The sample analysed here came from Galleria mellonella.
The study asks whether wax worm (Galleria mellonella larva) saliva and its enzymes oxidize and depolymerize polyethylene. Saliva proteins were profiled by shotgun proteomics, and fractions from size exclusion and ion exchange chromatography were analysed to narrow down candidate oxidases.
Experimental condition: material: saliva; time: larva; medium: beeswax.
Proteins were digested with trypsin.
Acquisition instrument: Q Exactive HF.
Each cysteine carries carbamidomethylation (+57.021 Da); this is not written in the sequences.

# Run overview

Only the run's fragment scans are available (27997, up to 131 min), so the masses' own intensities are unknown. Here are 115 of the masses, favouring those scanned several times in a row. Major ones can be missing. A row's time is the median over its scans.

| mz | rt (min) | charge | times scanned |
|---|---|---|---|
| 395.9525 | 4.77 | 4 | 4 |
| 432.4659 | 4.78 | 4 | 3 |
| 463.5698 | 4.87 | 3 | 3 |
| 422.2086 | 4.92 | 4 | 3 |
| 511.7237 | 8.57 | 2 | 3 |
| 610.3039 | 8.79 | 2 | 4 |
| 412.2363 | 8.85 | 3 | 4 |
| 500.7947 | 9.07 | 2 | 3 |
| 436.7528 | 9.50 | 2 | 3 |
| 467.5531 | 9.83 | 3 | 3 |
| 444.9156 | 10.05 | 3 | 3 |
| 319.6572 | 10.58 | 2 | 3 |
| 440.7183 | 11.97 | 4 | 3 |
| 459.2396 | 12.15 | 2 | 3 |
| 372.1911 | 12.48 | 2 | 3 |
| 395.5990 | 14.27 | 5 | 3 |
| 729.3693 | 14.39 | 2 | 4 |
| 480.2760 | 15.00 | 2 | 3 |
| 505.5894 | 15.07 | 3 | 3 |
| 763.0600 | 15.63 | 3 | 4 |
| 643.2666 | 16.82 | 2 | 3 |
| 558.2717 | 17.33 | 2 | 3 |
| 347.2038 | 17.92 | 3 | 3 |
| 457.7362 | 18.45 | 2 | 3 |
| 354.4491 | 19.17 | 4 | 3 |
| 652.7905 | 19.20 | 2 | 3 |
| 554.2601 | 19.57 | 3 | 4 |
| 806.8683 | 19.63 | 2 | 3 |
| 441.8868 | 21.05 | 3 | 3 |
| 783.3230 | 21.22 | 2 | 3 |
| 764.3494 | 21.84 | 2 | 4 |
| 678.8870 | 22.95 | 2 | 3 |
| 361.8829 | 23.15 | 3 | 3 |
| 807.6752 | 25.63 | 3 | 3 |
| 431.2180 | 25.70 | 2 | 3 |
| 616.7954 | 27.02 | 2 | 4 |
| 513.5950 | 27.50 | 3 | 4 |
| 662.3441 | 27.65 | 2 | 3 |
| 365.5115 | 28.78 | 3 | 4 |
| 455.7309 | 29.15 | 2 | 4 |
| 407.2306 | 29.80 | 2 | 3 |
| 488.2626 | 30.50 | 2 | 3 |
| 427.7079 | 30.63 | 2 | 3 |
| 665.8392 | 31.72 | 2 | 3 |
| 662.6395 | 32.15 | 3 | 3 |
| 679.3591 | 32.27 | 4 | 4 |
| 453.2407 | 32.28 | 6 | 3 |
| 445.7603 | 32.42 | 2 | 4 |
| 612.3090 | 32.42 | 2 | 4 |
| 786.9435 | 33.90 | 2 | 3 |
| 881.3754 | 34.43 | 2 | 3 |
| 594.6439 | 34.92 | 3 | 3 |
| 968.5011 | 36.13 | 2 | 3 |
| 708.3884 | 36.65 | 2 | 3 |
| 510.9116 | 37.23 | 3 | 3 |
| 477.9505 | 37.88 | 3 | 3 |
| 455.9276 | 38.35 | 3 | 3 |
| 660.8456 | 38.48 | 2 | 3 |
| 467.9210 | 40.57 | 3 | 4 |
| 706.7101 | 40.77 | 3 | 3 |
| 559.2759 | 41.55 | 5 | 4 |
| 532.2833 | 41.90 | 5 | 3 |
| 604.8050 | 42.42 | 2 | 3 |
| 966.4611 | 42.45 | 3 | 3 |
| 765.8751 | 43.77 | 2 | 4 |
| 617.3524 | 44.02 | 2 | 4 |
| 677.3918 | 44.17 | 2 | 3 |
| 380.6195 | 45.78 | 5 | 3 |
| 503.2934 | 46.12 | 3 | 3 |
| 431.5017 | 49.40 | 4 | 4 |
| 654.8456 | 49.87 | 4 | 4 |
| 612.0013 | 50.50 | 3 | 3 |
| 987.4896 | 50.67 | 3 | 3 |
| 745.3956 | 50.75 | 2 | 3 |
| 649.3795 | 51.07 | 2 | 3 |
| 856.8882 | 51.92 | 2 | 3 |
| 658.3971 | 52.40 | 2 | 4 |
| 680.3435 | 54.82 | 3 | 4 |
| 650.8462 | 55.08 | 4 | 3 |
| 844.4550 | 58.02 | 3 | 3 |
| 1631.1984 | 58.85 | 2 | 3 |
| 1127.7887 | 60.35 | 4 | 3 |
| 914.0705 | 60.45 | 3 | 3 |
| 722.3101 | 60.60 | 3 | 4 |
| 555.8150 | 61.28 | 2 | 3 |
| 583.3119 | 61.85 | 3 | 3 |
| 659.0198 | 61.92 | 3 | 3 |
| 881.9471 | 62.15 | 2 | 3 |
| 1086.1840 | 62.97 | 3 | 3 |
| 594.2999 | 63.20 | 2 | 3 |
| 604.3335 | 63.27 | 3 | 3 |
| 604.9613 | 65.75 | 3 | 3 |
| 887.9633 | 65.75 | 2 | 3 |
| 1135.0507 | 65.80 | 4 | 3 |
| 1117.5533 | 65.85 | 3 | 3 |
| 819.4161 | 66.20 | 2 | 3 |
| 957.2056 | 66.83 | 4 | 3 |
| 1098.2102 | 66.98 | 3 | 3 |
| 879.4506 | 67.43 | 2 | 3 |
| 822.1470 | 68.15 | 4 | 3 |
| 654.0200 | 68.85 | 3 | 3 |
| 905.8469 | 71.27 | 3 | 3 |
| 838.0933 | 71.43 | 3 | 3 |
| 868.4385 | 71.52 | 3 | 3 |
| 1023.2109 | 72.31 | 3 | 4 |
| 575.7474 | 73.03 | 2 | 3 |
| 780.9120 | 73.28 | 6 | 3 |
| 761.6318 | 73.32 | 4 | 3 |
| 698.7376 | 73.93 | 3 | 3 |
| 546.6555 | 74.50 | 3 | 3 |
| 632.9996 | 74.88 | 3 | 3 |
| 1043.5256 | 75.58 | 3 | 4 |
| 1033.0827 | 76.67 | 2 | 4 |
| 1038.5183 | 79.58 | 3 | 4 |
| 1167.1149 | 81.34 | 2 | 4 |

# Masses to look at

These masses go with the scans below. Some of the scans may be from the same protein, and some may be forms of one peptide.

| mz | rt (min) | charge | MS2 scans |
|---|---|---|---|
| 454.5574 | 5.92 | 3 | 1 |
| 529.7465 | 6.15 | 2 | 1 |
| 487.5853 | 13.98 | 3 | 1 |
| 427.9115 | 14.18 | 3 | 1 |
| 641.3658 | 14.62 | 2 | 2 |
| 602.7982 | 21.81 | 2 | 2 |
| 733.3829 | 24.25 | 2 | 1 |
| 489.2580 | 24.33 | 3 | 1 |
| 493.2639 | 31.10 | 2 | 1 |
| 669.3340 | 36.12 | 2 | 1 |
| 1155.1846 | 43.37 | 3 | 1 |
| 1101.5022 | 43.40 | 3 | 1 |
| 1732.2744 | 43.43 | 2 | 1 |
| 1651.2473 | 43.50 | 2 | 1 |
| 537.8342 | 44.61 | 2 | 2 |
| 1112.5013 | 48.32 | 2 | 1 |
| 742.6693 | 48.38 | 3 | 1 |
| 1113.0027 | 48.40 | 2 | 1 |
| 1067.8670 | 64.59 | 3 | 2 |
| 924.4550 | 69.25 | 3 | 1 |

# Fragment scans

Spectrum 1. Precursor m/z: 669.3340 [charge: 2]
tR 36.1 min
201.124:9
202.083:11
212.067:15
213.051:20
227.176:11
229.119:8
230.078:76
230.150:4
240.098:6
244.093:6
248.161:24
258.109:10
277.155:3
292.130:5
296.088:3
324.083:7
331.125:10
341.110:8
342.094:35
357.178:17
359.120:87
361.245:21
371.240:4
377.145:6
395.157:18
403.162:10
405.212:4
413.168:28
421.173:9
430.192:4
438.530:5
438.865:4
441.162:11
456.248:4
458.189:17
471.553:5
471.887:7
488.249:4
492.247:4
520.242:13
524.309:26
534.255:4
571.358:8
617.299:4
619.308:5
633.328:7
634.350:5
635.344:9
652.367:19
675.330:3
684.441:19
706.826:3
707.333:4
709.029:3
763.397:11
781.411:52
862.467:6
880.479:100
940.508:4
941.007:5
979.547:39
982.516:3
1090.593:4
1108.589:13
Candidate sequences:
- DNEVVEQYLTK 0.99
From: Hemolin (C7ASJ3)
Peak assignments:
201.12,internal EV-CO
202.08,a2
212.07,b2-H2O
213.05,b2-NH3
229.12,internal EV
230.08,b2
230.15,y2-H2O
240.10,internal EQ-H2O
244.09,internal NE
248.16,y2
258.11,internal EQ
277.16,internal YL
292.13,internal QY
331.13,a3
341.11,b3-H2O
342.09,b3-NH3
357.18,internal VEQ
359.12,b3
361.25,y3
403.16,internal EQY-H2O
405.21,internal QYL
421.17,internal EQY
430.19,a4
441.16,b4-NH3
456.25,internal VVEQ
458.19,b4
520.24,internal VEQY
524.31,y4
534.26,internal EQYL
634.35,y5-H2O
635.34,y5-NH3
652.37,y5
763.40,y6-H2O
781.41,y6
862.47,y7-H2O
880.48,y7
979.55,y8
1108.59,y9

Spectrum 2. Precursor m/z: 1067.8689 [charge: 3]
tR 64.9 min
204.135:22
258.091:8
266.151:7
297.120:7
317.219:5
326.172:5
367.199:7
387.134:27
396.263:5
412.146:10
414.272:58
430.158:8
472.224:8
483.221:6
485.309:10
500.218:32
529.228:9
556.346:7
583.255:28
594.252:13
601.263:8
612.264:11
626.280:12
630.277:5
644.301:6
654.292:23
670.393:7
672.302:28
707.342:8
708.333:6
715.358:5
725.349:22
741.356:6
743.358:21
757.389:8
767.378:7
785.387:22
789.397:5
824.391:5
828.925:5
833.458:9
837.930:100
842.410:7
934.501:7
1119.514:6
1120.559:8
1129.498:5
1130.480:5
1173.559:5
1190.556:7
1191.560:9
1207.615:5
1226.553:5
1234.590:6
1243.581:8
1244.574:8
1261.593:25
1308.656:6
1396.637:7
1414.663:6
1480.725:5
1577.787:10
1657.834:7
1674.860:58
Candidate sequences:
- EGQDVTIPCEITAIPPATTSWTYNAAPIGK 0.99
From: Hemolin (C7ASJ3)
Peak assignments:
204.14,y2
258.09,internal PC
266.15,internal PPA
297.12,b3-H2O
317.22,y3
367.20,internal PPAT
387.13,internal PCE
396.26,y4-H2O
412.15,b4-H2O
414.27,y4
430.16,b4
472.22,internal TIPC
485.31,y5
500.22,internal IPCE
529.23,b5
556.35,y6
601.26,internal PCEIT
612.26,b6-H2O
630.28,b6
644.30,internal PATTSW
670.39,y7
672.30,internal PCEITA
725.35,b7-H2O
743.36,b7
789.40,y15++
828.93,y16-H2O++
833.46,y8
837.93,y16++
934.50,y9
1120.56,y10
1129.50,b10
1207.62,y11
1308.66,y12
1396.64,b13-H2O
1414.66,b13
1480.73,y14
1577.79,y15
1657.83,y16-NH3
1674.86,y16

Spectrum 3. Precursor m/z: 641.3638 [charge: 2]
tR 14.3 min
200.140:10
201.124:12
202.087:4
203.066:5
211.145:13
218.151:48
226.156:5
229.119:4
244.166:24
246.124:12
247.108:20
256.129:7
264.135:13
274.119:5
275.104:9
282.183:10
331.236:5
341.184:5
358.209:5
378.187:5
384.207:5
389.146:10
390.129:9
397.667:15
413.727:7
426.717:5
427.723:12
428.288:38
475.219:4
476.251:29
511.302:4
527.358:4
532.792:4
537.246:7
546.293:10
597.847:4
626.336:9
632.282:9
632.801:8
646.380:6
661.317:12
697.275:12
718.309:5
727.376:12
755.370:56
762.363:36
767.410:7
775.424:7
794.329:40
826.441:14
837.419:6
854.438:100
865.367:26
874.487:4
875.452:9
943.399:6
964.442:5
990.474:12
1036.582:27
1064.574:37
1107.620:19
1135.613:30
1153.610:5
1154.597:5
Candidate sequences:
- SPAVRDEVPLAK 0.99
From: Hemolin (C7ASJ3)
Peak assignments:
200.14,y2-H2O
201.12,y2-NH3
211.15,internal PL
218.15,y2
229.12,internal EV
256.13,b3
282.18,internal PLA
331.24,y3
378.19,b7++
427.72,b8++
428.29,y4
476.25,b9++
511.30,b5
527.36,y5
532.79,b10++
597.85,y11++
727.38,a7
755.37,b7
826.44,a8
837.42,b8-NH3
854.44,b8
1036.58,a10
1064.57,b10
1107.62,a11
1135.61,b11
Likely co-fragmented peptide: VVEESSDNTVAPCTCTR [z=3] - y4 537.25, y5 697.28, y6 794.33, y7 865.37, y8 964.44

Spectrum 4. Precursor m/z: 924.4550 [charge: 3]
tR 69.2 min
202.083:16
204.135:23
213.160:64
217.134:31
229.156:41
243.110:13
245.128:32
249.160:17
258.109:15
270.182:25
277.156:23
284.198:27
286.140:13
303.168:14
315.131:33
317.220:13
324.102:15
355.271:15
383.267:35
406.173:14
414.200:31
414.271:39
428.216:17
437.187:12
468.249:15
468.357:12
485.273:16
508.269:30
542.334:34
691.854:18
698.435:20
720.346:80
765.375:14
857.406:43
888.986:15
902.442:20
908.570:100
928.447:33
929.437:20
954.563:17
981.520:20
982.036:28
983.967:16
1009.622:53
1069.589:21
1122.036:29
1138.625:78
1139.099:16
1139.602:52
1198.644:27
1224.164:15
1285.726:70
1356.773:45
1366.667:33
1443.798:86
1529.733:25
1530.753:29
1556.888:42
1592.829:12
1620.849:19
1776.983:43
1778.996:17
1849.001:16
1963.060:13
Candidate sequences:
- VGEQIYLYCIYGGNPLAHPDWFR selected as M+3 0.90
From: Hemolin (C7ASJ3)
Peak assignments:
286.14,b3
414.20,b4
508.27,y3
720.35,y5
765.38,y13++
857.41,y6
928.45,y7
1122.04,b20-H2O++
1366.67,y12
1529.73,y13

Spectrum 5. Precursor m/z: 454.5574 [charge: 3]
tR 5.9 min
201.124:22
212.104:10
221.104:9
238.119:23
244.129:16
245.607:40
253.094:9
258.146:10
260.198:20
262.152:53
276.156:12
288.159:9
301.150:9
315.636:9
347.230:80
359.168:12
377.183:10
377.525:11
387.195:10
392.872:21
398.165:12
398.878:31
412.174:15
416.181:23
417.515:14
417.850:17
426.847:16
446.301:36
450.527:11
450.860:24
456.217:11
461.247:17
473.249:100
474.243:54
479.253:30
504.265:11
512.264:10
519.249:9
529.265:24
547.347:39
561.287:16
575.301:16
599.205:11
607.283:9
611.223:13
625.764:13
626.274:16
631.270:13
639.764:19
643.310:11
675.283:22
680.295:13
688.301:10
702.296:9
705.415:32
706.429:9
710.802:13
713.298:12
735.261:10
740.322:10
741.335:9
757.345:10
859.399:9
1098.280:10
Candidate sequences:
- DGKDINNEPNSR selected as M+3 0.90
From: Hemolin (C7ASJ3)
Peak assignments:
262.15,y2
301.15,b3
359.17,y3-NH3
398.17,b4-H2O
416.18,b4
456.22,y4-NH3
473.25,y4
529.27,b5
626.27,b6-NH3
643.31,b6
740.32,b7-NH3
757.35,b7

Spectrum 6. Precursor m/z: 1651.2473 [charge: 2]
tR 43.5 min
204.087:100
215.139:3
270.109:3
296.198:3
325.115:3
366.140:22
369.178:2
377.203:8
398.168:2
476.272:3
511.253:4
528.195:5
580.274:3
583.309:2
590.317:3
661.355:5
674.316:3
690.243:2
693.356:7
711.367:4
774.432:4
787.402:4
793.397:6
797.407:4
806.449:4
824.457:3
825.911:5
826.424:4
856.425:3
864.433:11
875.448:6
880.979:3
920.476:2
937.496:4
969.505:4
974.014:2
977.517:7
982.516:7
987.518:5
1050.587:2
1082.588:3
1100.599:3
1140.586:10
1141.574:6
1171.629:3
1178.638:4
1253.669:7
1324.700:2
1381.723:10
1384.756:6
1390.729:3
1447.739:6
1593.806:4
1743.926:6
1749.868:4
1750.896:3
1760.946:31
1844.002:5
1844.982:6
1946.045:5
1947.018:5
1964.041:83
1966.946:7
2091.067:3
Candidate sequences:
- ITVGPDGALYIAN(+1540.53)VTEK 0.90
From: Hemolin (C7ASJ3)
Peak assignments:
204.09,ox HexNAc
215.14,b2
270.11,internal GPD
296.20,b3-H2O
366.14,ox HexHexNAc
369.18,internal VGPD
377.20,y3
476.27,y4
528.20,ox Hex2HexNAc
583.31,b6
590.32,y5
661.36,y6
693.36,b8-H2O
711.37,b8
774.43,y7
806.45,b9-H2O
824.46,b9
880.98,Y0++
920.48,y8-NH3
937.50,y8
969.51,b10-H2O
982.52,Y1++
987.52,b10
1050.59,y9
1082.59,b11-H2O
1100.60,b11
1171.63,b12
1178.64,y11
1384.76,b14
1390.73,y13
1447.74,y14
1760.95,Y0
1964.04,Y1

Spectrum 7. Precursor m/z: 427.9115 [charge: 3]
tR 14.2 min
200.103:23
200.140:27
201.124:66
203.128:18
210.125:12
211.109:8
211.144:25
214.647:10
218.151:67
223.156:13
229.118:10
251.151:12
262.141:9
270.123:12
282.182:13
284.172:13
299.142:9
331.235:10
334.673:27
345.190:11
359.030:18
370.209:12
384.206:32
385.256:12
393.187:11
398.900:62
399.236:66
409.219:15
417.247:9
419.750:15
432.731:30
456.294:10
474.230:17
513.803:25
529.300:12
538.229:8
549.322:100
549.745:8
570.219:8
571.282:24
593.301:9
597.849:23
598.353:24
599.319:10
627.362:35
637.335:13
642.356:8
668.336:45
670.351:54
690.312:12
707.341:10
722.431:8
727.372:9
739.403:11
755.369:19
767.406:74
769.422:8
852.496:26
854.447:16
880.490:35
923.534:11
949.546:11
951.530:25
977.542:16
The same neutral mass as scan 3, at another charge and at about the same time. Recurring here: scan 3's b7, b8, y2, y3 and y11++.
Candidate sequences:
- SPAVRDEVPLAK 0.99
From: Hemolin (C7ASJ3)
Peak assignments:
200.14,y2-H2O
201.12,y2-NH3
214.65,y4++
218.15,y2
282.18,internal PLA
331.24,y3
398.90,y11+++
399.24,y11+++ iso1
513.80,y9++
549.32,y10++
597.85,y11++
598.35,y11++ iso1
668.34,internal PAVRDE
727.37,a7
755.37,b7
854.45,b8

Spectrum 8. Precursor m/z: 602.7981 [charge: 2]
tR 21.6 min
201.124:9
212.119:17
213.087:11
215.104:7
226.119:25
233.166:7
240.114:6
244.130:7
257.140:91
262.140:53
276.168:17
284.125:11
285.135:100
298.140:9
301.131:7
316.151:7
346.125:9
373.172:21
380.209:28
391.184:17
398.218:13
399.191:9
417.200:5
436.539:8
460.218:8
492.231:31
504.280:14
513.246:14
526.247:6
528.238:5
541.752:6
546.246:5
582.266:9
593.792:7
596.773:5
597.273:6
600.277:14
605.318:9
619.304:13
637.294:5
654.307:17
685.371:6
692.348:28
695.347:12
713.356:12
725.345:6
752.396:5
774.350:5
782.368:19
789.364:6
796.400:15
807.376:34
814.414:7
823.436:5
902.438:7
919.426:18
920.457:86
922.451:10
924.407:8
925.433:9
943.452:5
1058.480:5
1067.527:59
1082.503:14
Candidate sequences:
- HFIDSLTEDK 0.99
From: Hemolin (C7ASJ3)
Peak assignments:
201.12,internal SL
244.13,y2-H2O
257.14,a2
262.14,y2
285.14,b2
298.14,internal IDS-H2O
316.15,internal IDS
346.13,internal TED
373.17,y3-H2O
380.21,b3-H2O
391.18,y3
398.22,b3
417.20,internal DSLT
492.23,y4
513.25,b4
582.27,b5-H2O
593.79,p-H2O++
600.28,b5
605.32,y5
685.37,a6
692.35,y6
695.35,b6-H2O
713.36,b6
789.36,y7-H2O
796.40,b7-H2O
807.38,y7
814.41,b7
902.44,y8-H2O
920.46,y8
925.43,b8-H2O
943.45,b8
1058.48,b9
1067.53,y9

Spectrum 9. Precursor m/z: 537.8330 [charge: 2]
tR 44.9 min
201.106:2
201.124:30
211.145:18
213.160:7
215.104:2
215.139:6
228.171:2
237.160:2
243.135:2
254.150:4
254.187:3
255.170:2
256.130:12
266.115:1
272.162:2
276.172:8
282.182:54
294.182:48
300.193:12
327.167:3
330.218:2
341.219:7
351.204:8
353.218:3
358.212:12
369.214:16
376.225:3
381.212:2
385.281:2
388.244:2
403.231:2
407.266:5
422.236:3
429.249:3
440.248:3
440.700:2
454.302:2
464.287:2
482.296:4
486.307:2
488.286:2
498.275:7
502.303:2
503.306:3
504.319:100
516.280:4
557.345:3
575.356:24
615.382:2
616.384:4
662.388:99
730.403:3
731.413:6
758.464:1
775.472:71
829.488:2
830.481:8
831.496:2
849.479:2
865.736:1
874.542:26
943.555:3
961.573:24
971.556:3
Candidate sequences:
- LSVISAPIFK 0.99
From: Hemolin (C7ASJ3)
Peak assignments:
201.12,b2
211.15,internal PI
213.16,internal VI
254.15,internal ISA-H2O
256.13,internal SAP
272.16,internal ISA
276.17,y2-H2O
282.18,b3-H2O
294.18,y2
300.19,b3
358.21,internal PIF
369.21,internal ISAP
388.24,y7++
407.27,y3
429.25,internal APIF
482.30,b5-H2O
486.31,y4-H2O
504.32,y4
575.36,y5
662.39,y6
775.47,y7
874.54,y8
943.56,y9-H2O
961.57,y9

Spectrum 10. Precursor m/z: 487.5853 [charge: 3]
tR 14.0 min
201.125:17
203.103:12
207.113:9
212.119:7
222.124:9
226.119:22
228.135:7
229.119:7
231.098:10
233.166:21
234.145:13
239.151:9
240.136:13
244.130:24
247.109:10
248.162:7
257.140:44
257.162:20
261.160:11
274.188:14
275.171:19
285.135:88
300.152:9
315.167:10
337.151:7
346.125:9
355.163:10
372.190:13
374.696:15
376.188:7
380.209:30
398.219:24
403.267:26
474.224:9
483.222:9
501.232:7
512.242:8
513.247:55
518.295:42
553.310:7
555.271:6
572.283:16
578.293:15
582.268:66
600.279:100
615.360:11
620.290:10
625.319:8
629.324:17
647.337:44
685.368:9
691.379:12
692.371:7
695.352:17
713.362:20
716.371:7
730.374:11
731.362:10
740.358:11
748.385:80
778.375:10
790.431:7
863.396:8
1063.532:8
Against scan 8, the neutral mass is about 256.15 Da heavier. Recurring here: scan 8's b2, b3, b4, b5 and b6. Moved by the same mass: scan 8's y2 to 518.30 (y4 here), y3 to 647.34 (y5 here), y4 to 748.39 (y6 here), y7 to 1063.53 (y9 here).
Candidate sequences:
- HFIDSLTEDKQK 0.99
From: Hemolin (C7ASJ3)
Peak assignments:
201.13,internal SL
203.10,internal TE-CO
229.12,internal ID
231.10,internal TE
233.17,internal FI-CO
244.13,internal DK
257.14,a2
257.16,y2-H2O
261.16,internal FI
275.17,y2
285.14,b2
315.17,y5-H2O++
346.13,internal TED
372.19,internal DKQ
374.70,y6++
376.19,internal FID
380.21,b3-H2O
398.22,b3
403.27,y3
474.22,internal TEDK
501.23,internal EDKQ
513.25,b4
518.30,y4
572.28,a5
582.27,b5-H2O
600.28,b5
629.32,y5-H2O
647.34,y5
685.37,a6
695.35,b6-H2O
713.36,b6
730.37,y6-H2O
731.36,y6-NH3
748.39,y6
1063.53,y9

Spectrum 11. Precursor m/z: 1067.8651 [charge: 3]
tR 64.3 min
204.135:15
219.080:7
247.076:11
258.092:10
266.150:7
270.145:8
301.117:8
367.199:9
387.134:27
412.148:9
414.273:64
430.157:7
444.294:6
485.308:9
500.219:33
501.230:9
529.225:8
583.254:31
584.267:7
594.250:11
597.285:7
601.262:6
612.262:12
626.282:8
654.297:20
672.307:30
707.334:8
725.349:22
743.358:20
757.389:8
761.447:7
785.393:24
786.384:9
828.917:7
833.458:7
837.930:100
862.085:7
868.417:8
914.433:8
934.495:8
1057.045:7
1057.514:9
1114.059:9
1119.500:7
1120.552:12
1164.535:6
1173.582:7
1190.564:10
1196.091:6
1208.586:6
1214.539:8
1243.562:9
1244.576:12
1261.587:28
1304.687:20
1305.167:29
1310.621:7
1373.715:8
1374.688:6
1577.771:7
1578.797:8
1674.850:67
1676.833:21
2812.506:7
The same precursor as scan 2. The peaks in common include scan 2's b7, y2, y4, y5, y8, y9, y16 and y16++.
Candidate sequences:
- EGQDVTIPCEITAIPPATTSWTYNAAPIGK 0.90
From: Hemolin (C7ASJ3)
Peak assignments:
204.14,y2
266.15,internal PPA
270.15,internal PAT
301.12,internal GQD
367.20,internal PPAT
387.13,internal PCE
412.15,b4-H2O
414.27,y4
430.16,b4
485.31,y5
500.22,internal IPCE
501.23,a5
529.23,b5
601.26,internal PCEIT
612.26,b6-H2O
672.31,internal PCEITA
725.35,b7-H2O
743.36,b7
828.92,y16-H2O++
833.46,y8
837.93,y16++
934.50,y9
1674.85,y16

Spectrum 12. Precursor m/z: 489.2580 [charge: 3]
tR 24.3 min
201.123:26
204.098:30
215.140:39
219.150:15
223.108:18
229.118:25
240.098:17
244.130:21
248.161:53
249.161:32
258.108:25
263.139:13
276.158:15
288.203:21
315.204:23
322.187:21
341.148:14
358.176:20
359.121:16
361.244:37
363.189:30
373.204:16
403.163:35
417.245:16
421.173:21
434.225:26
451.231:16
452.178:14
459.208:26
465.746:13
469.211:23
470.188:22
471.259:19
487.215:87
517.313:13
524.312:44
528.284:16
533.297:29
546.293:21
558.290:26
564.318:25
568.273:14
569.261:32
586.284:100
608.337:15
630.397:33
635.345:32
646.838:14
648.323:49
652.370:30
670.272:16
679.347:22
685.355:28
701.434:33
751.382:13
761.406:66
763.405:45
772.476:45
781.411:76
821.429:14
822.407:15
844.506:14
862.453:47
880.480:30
Relative to scan 1, this peptide measures about 128.10 Da heavier. Recurring here: that scan's y2, y3, y4, y5, y6 and y7. Shifted by that mass: scan 1's b2 to 358.18 (b3 here), b3 to 487.22 (b4 here), b4 to 586.28 (b5 here).
Candidate sequences:
- KDNEVVEQYLTK 0.99
From: Hemolin (C7ASJ3)
Peak assignments:
201.12,internal EV-CO
215.14,internal LT
229.12,internal EV
240.10,internal EQ-H2O
244.13,b2
248.16,y2
258.11,internal EQ
341.15,b3-NH3
358.18,b3
359.12,internal DNE
361.24,y3
403.16,internal EQY-H2O
421.17,internal EQY
469.21,b4-H2O
470.19,b4-NH3
487.22,b4
524.31,y4
546.29,y9-NH3++
558.29,a5
568.27,b5-H2O
569.26,b5-NH3
586.28,b5
635.35,y5-NH3
652.37,y5
685.36,b6
763.41,y6-H2O
781.41,y6
880.48,y7

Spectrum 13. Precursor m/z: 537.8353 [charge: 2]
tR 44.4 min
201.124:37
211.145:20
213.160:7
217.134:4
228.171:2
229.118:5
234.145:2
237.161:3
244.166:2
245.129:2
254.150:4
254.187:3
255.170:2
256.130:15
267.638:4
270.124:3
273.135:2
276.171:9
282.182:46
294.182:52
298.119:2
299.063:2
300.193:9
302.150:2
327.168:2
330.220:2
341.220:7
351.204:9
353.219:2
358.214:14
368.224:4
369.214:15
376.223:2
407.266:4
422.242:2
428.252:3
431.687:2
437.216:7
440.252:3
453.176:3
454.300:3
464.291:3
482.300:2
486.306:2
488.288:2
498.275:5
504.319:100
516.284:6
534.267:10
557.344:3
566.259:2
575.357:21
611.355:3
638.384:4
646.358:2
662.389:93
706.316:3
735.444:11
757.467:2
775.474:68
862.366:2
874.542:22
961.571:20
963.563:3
Same precursor as scan 9. The peaks in common include that scan's y2, y3, y4, y5, y6, y7, y8 and y9.
Candidate sequences:
- LSVISAPIFK 0.99
From: Hemolin (C7ASJ3)
Peak assignments:
201.12,b2
211.15,internal PI
213.16,internal VI
256.13,internal SAP
276.17,y2-H2O
282.18,b3-H2O
294.18,y2
300.19,b3
358.21,internal PIF
369.21,internal ISAP
407.27,y3
482.30,b5-H2O
486.31,y4-H2O
504.32,y4
575.36,y5
662.39,y6
757.47,y7-H2O
775.47,y7
874.54,y8
961.57,y9

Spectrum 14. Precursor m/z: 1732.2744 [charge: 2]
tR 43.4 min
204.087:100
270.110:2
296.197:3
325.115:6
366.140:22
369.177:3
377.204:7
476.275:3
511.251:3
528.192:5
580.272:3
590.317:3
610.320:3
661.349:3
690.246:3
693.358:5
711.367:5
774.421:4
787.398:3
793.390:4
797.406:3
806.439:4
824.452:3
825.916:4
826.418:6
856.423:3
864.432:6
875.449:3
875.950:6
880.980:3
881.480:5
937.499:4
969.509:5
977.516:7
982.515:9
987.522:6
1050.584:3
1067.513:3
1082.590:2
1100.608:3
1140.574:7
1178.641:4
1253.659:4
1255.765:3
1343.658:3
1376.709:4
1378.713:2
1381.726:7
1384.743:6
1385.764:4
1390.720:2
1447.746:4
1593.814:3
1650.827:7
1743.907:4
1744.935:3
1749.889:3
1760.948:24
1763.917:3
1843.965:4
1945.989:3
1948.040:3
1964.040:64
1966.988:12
Candidate sequences:
- ITVGPDGALYIAN(+1702.58)VTEK 0.90
From: Hemolin (C7ASJ3)
Peak assignments:
204.09,ox HexNAc
270.11,internal GPD
296.20,b3-H2O
366.14,ox HexHexNAc
369.18,internal VGPD
377.20,y3
476.28,y4
528.19,ox Hex2HexNAc
590.32,y5
661.35,y6
693.36,b8-H2O
711.37,b8
806.44,b9-H2O
824.45,b9
880.98,Y0++
881.48,Y0++ iso1
937.50,y8
969.51,b10-H2O
982.52,Y1++
987.52,b10
1050.58,y9
1082.59,b11-H2O
1100.61,b11
1178.64,y11
1384.74,b14
1390.72,y13
1447.75,y14
1760.95,Y0
1964.04,Y1

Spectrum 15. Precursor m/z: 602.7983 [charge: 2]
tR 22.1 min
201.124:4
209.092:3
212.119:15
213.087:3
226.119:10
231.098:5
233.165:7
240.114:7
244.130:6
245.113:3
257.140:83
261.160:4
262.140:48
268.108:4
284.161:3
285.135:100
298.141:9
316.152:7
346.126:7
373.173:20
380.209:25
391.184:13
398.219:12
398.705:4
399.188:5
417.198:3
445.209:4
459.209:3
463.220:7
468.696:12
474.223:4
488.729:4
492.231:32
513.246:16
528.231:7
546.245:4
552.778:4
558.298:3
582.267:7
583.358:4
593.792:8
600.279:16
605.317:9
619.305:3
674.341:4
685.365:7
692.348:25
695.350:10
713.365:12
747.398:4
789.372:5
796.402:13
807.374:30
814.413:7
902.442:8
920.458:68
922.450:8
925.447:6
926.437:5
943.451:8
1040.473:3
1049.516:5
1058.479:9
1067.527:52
The same precursor as scan 8. Shared peaks include scan 8's y2, y3, y4, y5, y6, y7, y8 and y9.
Candidate sequences:
- HFIDSLTEDK 0.99
From: Hemolin (C7ASJ3)
Peak assignments:
201.12,internal SL
213.09,internal TE-H2O
231.10,internal TE
233.17,internal FI-CO
244.13,y2-H2O
245.11,y2-NH3
257.14,a2
261.16,internal FI
262.14,y2
285.14,b2
298.14,internal IDS-H2O
316.15,internal IDS
346.13,internal TED
373.17,y3-H2O
380.21,b3-H2O
391.18,y3
398.22,b3
398.71,b7-H2O++
417.20,internal DSLT
459.21,internal LTED
463.22,b8-H2O++
474.22,y4-H2O
492.23,y4
513.25,b4
582.27,b5-H2O
593.79,p-H2O++
600.28,b5
605.32,y5
674.34,y6-H2O
685.37,a6
692.35,y6
695.35,b6-H2O
713.37,b6
796.40,b7-H2O
807.37,y7
814.41,b7
902.44,y8-H2O
920.46,y8
925.45,b8-H2O
943.45,b8
1040.47,b9-H2O
1049.52,y9-H2O
1058.48,b9
1067.53,y9

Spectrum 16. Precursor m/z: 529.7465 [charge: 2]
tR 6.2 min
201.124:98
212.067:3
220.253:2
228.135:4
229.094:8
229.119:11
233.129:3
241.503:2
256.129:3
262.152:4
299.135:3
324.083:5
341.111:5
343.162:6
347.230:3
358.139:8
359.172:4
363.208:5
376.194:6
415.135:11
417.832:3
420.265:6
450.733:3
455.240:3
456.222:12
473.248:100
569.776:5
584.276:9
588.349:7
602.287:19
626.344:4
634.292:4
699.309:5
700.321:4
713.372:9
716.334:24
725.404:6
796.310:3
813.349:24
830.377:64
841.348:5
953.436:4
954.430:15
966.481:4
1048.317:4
Candidate sequences:
- DINNEPNSR 0.99
From: Hemolin (C7ASJ3)
Peak assignments:
201.12,a2
228.14,internal IN
229.09,internal NN
229.12,b2
262.15,y2
299.14,internal PNS
343.16,b3
358.14,internal NNE
359.17,y3-NH3
376.19,y3
455.24,y4-H2O
456.22,y4-NH3
473.25,y4
584.28,y5-H2O
602.29,y5
699.31,y6-NH3
716.33,y6
813.35,y7-NH3
830.38,y7

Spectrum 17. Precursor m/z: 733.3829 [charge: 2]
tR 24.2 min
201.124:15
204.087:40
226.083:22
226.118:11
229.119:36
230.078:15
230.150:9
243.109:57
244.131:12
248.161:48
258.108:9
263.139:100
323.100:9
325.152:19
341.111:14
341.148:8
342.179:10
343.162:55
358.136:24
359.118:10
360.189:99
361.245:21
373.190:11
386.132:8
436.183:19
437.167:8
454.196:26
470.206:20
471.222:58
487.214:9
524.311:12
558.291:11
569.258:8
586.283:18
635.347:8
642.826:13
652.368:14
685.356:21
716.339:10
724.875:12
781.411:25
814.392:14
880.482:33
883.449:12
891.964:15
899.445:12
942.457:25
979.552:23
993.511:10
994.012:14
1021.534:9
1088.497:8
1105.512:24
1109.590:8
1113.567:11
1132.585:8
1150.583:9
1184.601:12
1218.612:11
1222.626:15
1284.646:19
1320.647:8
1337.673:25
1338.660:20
Same neutral mass as scan 12, in a different charge state and at about the same time. The peaks in common include that scan's b5, b6, y2, y3, y4, y5, y6 and y7.
Candidate sequences:
- KDNEVVEQYLTK 0.99
From: Hemolin (C7ASJ3)
Peak assignments:
226.12,b2-H2O
230.15,y2-H2O
244.13,b2
248.16,y2
325.15,internal NEV-H2O
341.11,internal DNE-H2O
341.15,b3-NH3
343.16,internal NEV
359.12,internal DNE
361.25,y3
487.21,b4
524.31,y4
558.29,a5
569.26,b5-NH3
586.28,b5
635.35,y5-NH3
652.37,y5
685.36,b6
724.88,p-NH3++
781.41,y6
814.39,b7
880.48,y7
942.46,b8
979.55,y8
1088.50,b9-NH3
1105.51,b9
1218.61,b10
1222.63,y10
1320.65,y11-NH3
1337.67,y11

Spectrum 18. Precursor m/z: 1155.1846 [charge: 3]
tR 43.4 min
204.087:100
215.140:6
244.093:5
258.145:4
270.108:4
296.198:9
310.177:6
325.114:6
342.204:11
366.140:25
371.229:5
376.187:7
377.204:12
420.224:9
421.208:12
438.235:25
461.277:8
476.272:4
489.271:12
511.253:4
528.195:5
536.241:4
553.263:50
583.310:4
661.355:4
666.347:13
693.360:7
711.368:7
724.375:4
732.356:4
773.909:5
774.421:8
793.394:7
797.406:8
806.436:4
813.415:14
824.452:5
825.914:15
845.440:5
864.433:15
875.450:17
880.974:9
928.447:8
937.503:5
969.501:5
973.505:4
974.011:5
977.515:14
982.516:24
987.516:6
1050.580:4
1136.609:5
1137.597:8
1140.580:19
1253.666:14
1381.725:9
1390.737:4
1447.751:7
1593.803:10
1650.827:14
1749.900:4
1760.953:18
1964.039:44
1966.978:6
Candidate sequences:
- ITVGPDGALYIAN(+1702.58)VTEK 0.90
From: Hemolin (C7ASJ3)
Peak assignments:
204.09,ox HexNAc
215.14,b2
244.09,internal DGA
258.15,y2-H2O
270.11,internal GPD
296.20,b3-H2O
366.14,ox HexHexNAc
371.23,b4
377.20,y3
461.28,internal ALYI
476.27,y4
528.20,ox Hex2HexNAc
583.31,b6
661.36,y6
693.36,b8-H2O
711.37,b8
724.38,y14++
773.91,y15++
806.44,b9-H2O
824.45,b9
880.97,Y0++
937.50,y8
969.50,b10-H2O
982.52,Y1++
987.52,b10
1050.58,y9
1447.75,y14
1760.95,Y0
1964.04,Y1

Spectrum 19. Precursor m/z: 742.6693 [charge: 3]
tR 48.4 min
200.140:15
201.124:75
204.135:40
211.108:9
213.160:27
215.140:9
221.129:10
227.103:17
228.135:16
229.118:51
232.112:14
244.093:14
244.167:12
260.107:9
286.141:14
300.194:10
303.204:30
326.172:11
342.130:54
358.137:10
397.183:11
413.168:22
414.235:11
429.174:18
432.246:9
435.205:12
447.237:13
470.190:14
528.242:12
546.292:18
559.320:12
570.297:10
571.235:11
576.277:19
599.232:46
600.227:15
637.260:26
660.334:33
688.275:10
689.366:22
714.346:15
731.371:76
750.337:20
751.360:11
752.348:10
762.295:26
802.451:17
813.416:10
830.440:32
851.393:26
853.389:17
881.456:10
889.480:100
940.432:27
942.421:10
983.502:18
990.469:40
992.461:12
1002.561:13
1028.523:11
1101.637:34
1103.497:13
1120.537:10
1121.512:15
Candidate sequences:
- EVLPEDAGEYMCVANNEVGK selected as M+2 0.99
From: Hemolin (C7ASJ3)
Peak assignments:
201.12,a2
204.14,y2
211.11,b2-H2O
229.12,b2
244.09,internal DAG
286.14,internal EVG
303.20,y3
342.13,internal PED
358.14,internal NNE
413.17,internal PEDA
414.24,y4-H2O
429.17,internal ANNE
432.25,y4
470.19,internal PEDAG
546.29,y5
599.23,internal PEDAGE
660.33,y6
714.35,y7-NH3
731.37,y7
813.42,y8-NH3
830.44,y8
940.43,b9
990.47,y9
1103.50,b10
1121.51,y10

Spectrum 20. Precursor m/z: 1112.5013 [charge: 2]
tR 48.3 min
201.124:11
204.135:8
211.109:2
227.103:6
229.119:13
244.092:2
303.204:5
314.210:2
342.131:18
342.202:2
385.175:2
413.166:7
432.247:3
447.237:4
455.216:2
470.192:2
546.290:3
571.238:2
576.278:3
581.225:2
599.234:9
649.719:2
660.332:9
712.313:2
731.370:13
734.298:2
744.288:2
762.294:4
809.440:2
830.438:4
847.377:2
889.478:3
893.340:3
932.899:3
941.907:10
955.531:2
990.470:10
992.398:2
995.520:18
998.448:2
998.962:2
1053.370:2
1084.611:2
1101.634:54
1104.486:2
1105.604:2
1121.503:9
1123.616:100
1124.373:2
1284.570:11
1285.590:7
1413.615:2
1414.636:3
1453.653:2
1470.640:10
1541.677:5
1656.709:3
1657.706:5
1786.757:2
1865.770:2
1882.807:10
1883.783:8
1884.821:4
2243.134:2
Candidate sequences:
- EVLPEDAGEYMCVANNEVGK 0.99
From: Hemolin (C7ASJ3)
Peak assignments:
201.12,a2
204.14,y2
211.11,b2-H2O
229.12,b2
244.09,internal DAG
303.20,y3
314.21,a3
342.13,internal PED
342.20,b3
413.17,internal PEDA
432.25,y4
455.22,internal LPED
470.19,internal PEDAG
546.29,y5
599.23,internal PEDAGE
660.33,y6
731.37,y7
830.44,y8
932.90,y17-H2O++
941.91,y17++
990.47,y9
998.45,y18++
1104.49,y10-NH3
1121.50,y10
1284.57,y11
1413.62,y12
1470.64,y13
1541.68,y14
1656.71,y15
1657.71,y15 iso1
1865.77,y17-NH3
1882.81,y17

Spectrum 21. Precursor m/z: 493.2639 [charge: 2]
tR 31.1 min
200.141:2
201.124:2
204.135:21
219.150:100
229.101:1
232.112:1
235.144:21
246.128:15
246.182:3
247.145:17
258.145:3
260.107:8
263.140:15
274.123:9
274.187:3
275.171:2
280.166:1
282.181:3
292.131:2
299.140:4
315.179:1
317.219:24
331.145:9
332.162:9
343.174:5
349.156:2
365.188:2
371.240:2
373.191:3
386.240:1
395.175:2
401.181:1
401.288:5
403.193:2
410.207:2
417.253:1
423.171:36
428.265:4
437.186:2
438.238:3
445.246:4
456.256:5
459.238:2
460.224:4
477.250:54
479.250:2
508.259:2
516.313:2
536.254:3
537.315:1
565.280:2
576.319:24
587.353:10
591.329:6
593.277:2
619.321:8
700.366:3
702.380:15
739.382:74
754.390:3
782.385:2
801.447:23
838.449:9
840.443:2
Candidate sequences:
- FVYVCLGK 0.99
From: Hemolin (C7ASJ3)
Peak assignments:
204.14,y2
219.15,a2
232.11,internal VC-CO
235.14,internal VY-CO
246.13,internal CL-CO
247.15,b2
260.11,internal VC
263.14,internal VY
274.12,internal CL
317.22,y3
331.15,internal CLG
373.19,internal VCL
410.21,b3
423.17,internal YVC
459.24,y4-H2O
460.22,y4-NH3
477.25,y4
536.25,internal YVCL
576.32,y5
739.38,y6
782.39,b6
838.45,y7

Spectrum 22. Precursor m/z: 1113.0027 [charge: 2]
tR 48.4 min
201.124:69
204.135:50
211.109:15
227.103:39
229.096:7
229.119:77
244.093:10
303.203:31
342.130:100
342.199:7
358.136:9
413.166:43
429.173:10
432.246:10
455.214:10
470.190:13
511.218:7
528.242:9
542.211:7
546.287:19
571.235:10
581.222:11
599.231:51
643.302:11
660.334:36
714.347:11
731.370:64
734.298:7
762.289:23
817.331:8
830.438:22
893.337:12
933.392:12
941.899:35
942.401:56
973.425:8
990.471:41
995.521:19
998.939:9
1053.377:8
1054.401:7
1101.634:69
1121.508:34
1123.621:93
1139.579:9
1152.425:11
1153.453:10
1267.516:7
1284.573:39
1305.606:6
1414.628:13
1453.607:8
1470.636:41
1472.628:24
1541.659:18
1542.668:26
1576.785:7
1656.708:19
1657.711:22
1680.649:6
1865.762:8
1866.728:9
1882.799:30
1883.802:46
Candidate sequences:
- EVLPEDAGEYMCVANNEVGK selected as M+1 0.99
From: Hemolin (C7ASJ3)
Peak assignments:
201.12,a2
204.14,y2
211.11,b2-H2O
227.10,internal PE
229.12,b2
244.09,internal NE
303.20,y3
342.13,internal PED
342.20,b3
358.14,internal NNE
413.17,internal PEDA
429.17,internal ANNE
432.25,y4
455.21,internal LPED
470.19,internal PEDAG
546.29,y5
599.23,internal PEDAGE
643.30,y6-NH3
660.33,y6
714.35,y7-NH3
731.37,y7
830.44,y8
933.39,y17-NH3++
941.90,y17++
942.40,y17++ iso1
990.47,y9
1121.51,y10
1284.57,y11
1453.61,y13-NH3
1470.64,y13
1656.71,y15
1657.71,y15 iso1
1865.76,y17-NH3
1882.80,y17
1883.80,y17 iso1

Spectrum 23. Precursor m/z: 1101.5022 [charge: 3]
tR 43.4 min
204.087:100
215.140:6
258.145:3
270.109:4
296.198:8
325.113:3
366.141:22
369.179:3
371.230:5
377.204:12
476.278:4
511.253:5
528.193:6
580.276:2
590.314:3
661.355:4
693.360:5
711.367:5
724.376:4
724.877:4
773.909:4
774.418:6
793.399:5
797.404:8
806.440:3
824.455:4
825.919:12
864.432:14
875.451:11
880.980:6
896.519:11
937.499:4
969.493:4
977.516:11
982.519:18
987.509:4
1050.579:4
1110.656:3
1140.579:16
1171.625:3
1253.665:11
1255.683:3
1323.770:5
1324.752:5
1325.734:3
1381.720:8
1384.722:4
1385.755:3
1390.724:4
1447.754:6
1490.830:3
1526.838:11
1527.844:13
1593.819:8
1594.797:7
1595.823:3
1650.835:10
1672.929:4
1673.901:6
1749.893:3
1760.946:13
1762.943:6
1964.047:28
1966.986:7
Candidate sequences:
- ITVGPDGALYIAN(+1540.53)VTEK selected as M+1 0.90
From: Hemolin (C7ASJ3)
Peak assignments:
204.09,ox HexNAc
215.14,b2
258.15,y2-H2O
270.11,internal GPD
296.20,b3-H2O
366.14,ox HexHexNAc
369.18,internal VGPD
371.23,b4
377.20,y3
476.28,y4
528.19,ox Hex2HexNAc
590.31,y5
661.36,y6
693.36,b8-H2O
711.37,b8
724.38,y14++
724.88,y14++ iso1
773.91,y15++
806.44,b9-H2O
824.46,b9
880.98,Y0++
937.50,y8
969.49,b10-H2O
982.52,Y1++
987.51,b10
1050.58,y9
1171.63,b12
1390.72,y13
1447.75,y14
1760.95,Y0
1964.05,Y1

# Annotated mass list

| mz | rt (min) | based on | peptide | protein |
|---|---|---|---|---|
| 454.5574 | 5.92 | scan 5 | DGKDINNEPNSR selected as M+3 | Hemolin (C7ASJ3) |
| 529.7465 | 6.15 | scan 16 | DINNEPNSR | Hemolin (C7ASJ3) |
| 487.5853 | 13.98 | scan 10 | HFIDSLTEDKQK | Hemolin (C7ASJ3) |
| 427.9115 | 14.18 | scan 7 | SPAVRDEVPLAK | Hemolin (C7ASJ3) |
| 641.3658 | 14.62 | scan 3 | SPAVRDEVPLAK | Hemolin (C7ASJ3) |
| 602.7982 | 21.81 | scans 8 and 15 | HFIDSLTEDK | Hemolin (C7ASJ3) |
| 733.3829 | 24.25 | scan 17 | KDNEVVEQYLTK | Hemolin (C7ASJ3) |
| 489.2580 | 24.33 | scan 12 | KDNEVVEQYLTK | Hemolin (C7ASJ3) |
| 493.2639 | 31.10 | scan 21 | FVYVCLGK | Hemolin (C7ASJ3) |
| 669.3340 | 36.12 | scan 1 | DNEVVEQYLTK | Hemolin (C7ASJ3) |
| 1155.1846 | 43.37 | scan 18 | ITVGPDGALYIAN(+1702.58)VTEK | Hemolin (C7ASJ3) |
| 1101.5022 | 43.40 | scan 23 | ITVGPDGALYIAN(+1540.53)VTEK selected as M+1 | Hemolin (C7ASJ3) |
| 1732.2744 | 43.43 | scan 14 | ITVGPDGALYIAN(+1702.58)VTEK | Hemolin (C7ASJ3) |
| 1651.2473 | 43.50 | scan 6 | ITVGPDGALYIAN(+1540.53)VTEK | Hemolin (C7ASJ3) |
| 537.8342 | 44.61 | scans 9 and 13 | LSVISAPIFK | Hemolin (C7ASJ3) |
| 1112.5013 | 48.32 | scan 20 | EVLPEDAGEYMCVANNEVGK | Hemolin (C7ASJ3) |
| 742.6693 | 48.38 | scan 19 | EVLPEDAGEYMCVANNEVGK selected as M+2 | Hemolin (C7ASJ3) |
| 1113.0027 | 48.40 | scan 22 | EVLPEDAGEYMCVANNEVGK selected as M+1 | Hemolin (C7ASJ3) |
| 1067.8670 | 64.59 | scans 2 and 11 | EGQDVTIPCEITAIPPATTSWTYNAAPIGK | Hemolin (C7ASJ3) |
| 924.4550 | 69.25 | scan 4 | VGEQIYLYCIYGGNPLAHPDWFR selected as M+3 | Hemolin (C7ASJ3) |

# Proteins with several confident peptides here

- Scans 1, 2, 3, 4, 5, 6, 7, 8, 9, 10, 11, 12, 13, 14, 15, 16, 17, 18, 19, 20, 21, 22 and 23: 13 peptides of Hemolin (C7ASJ3). These scans cover residues 181-197, 203-246, 252-286, 302-321, 329-338 and 349-378 of its 421 residues.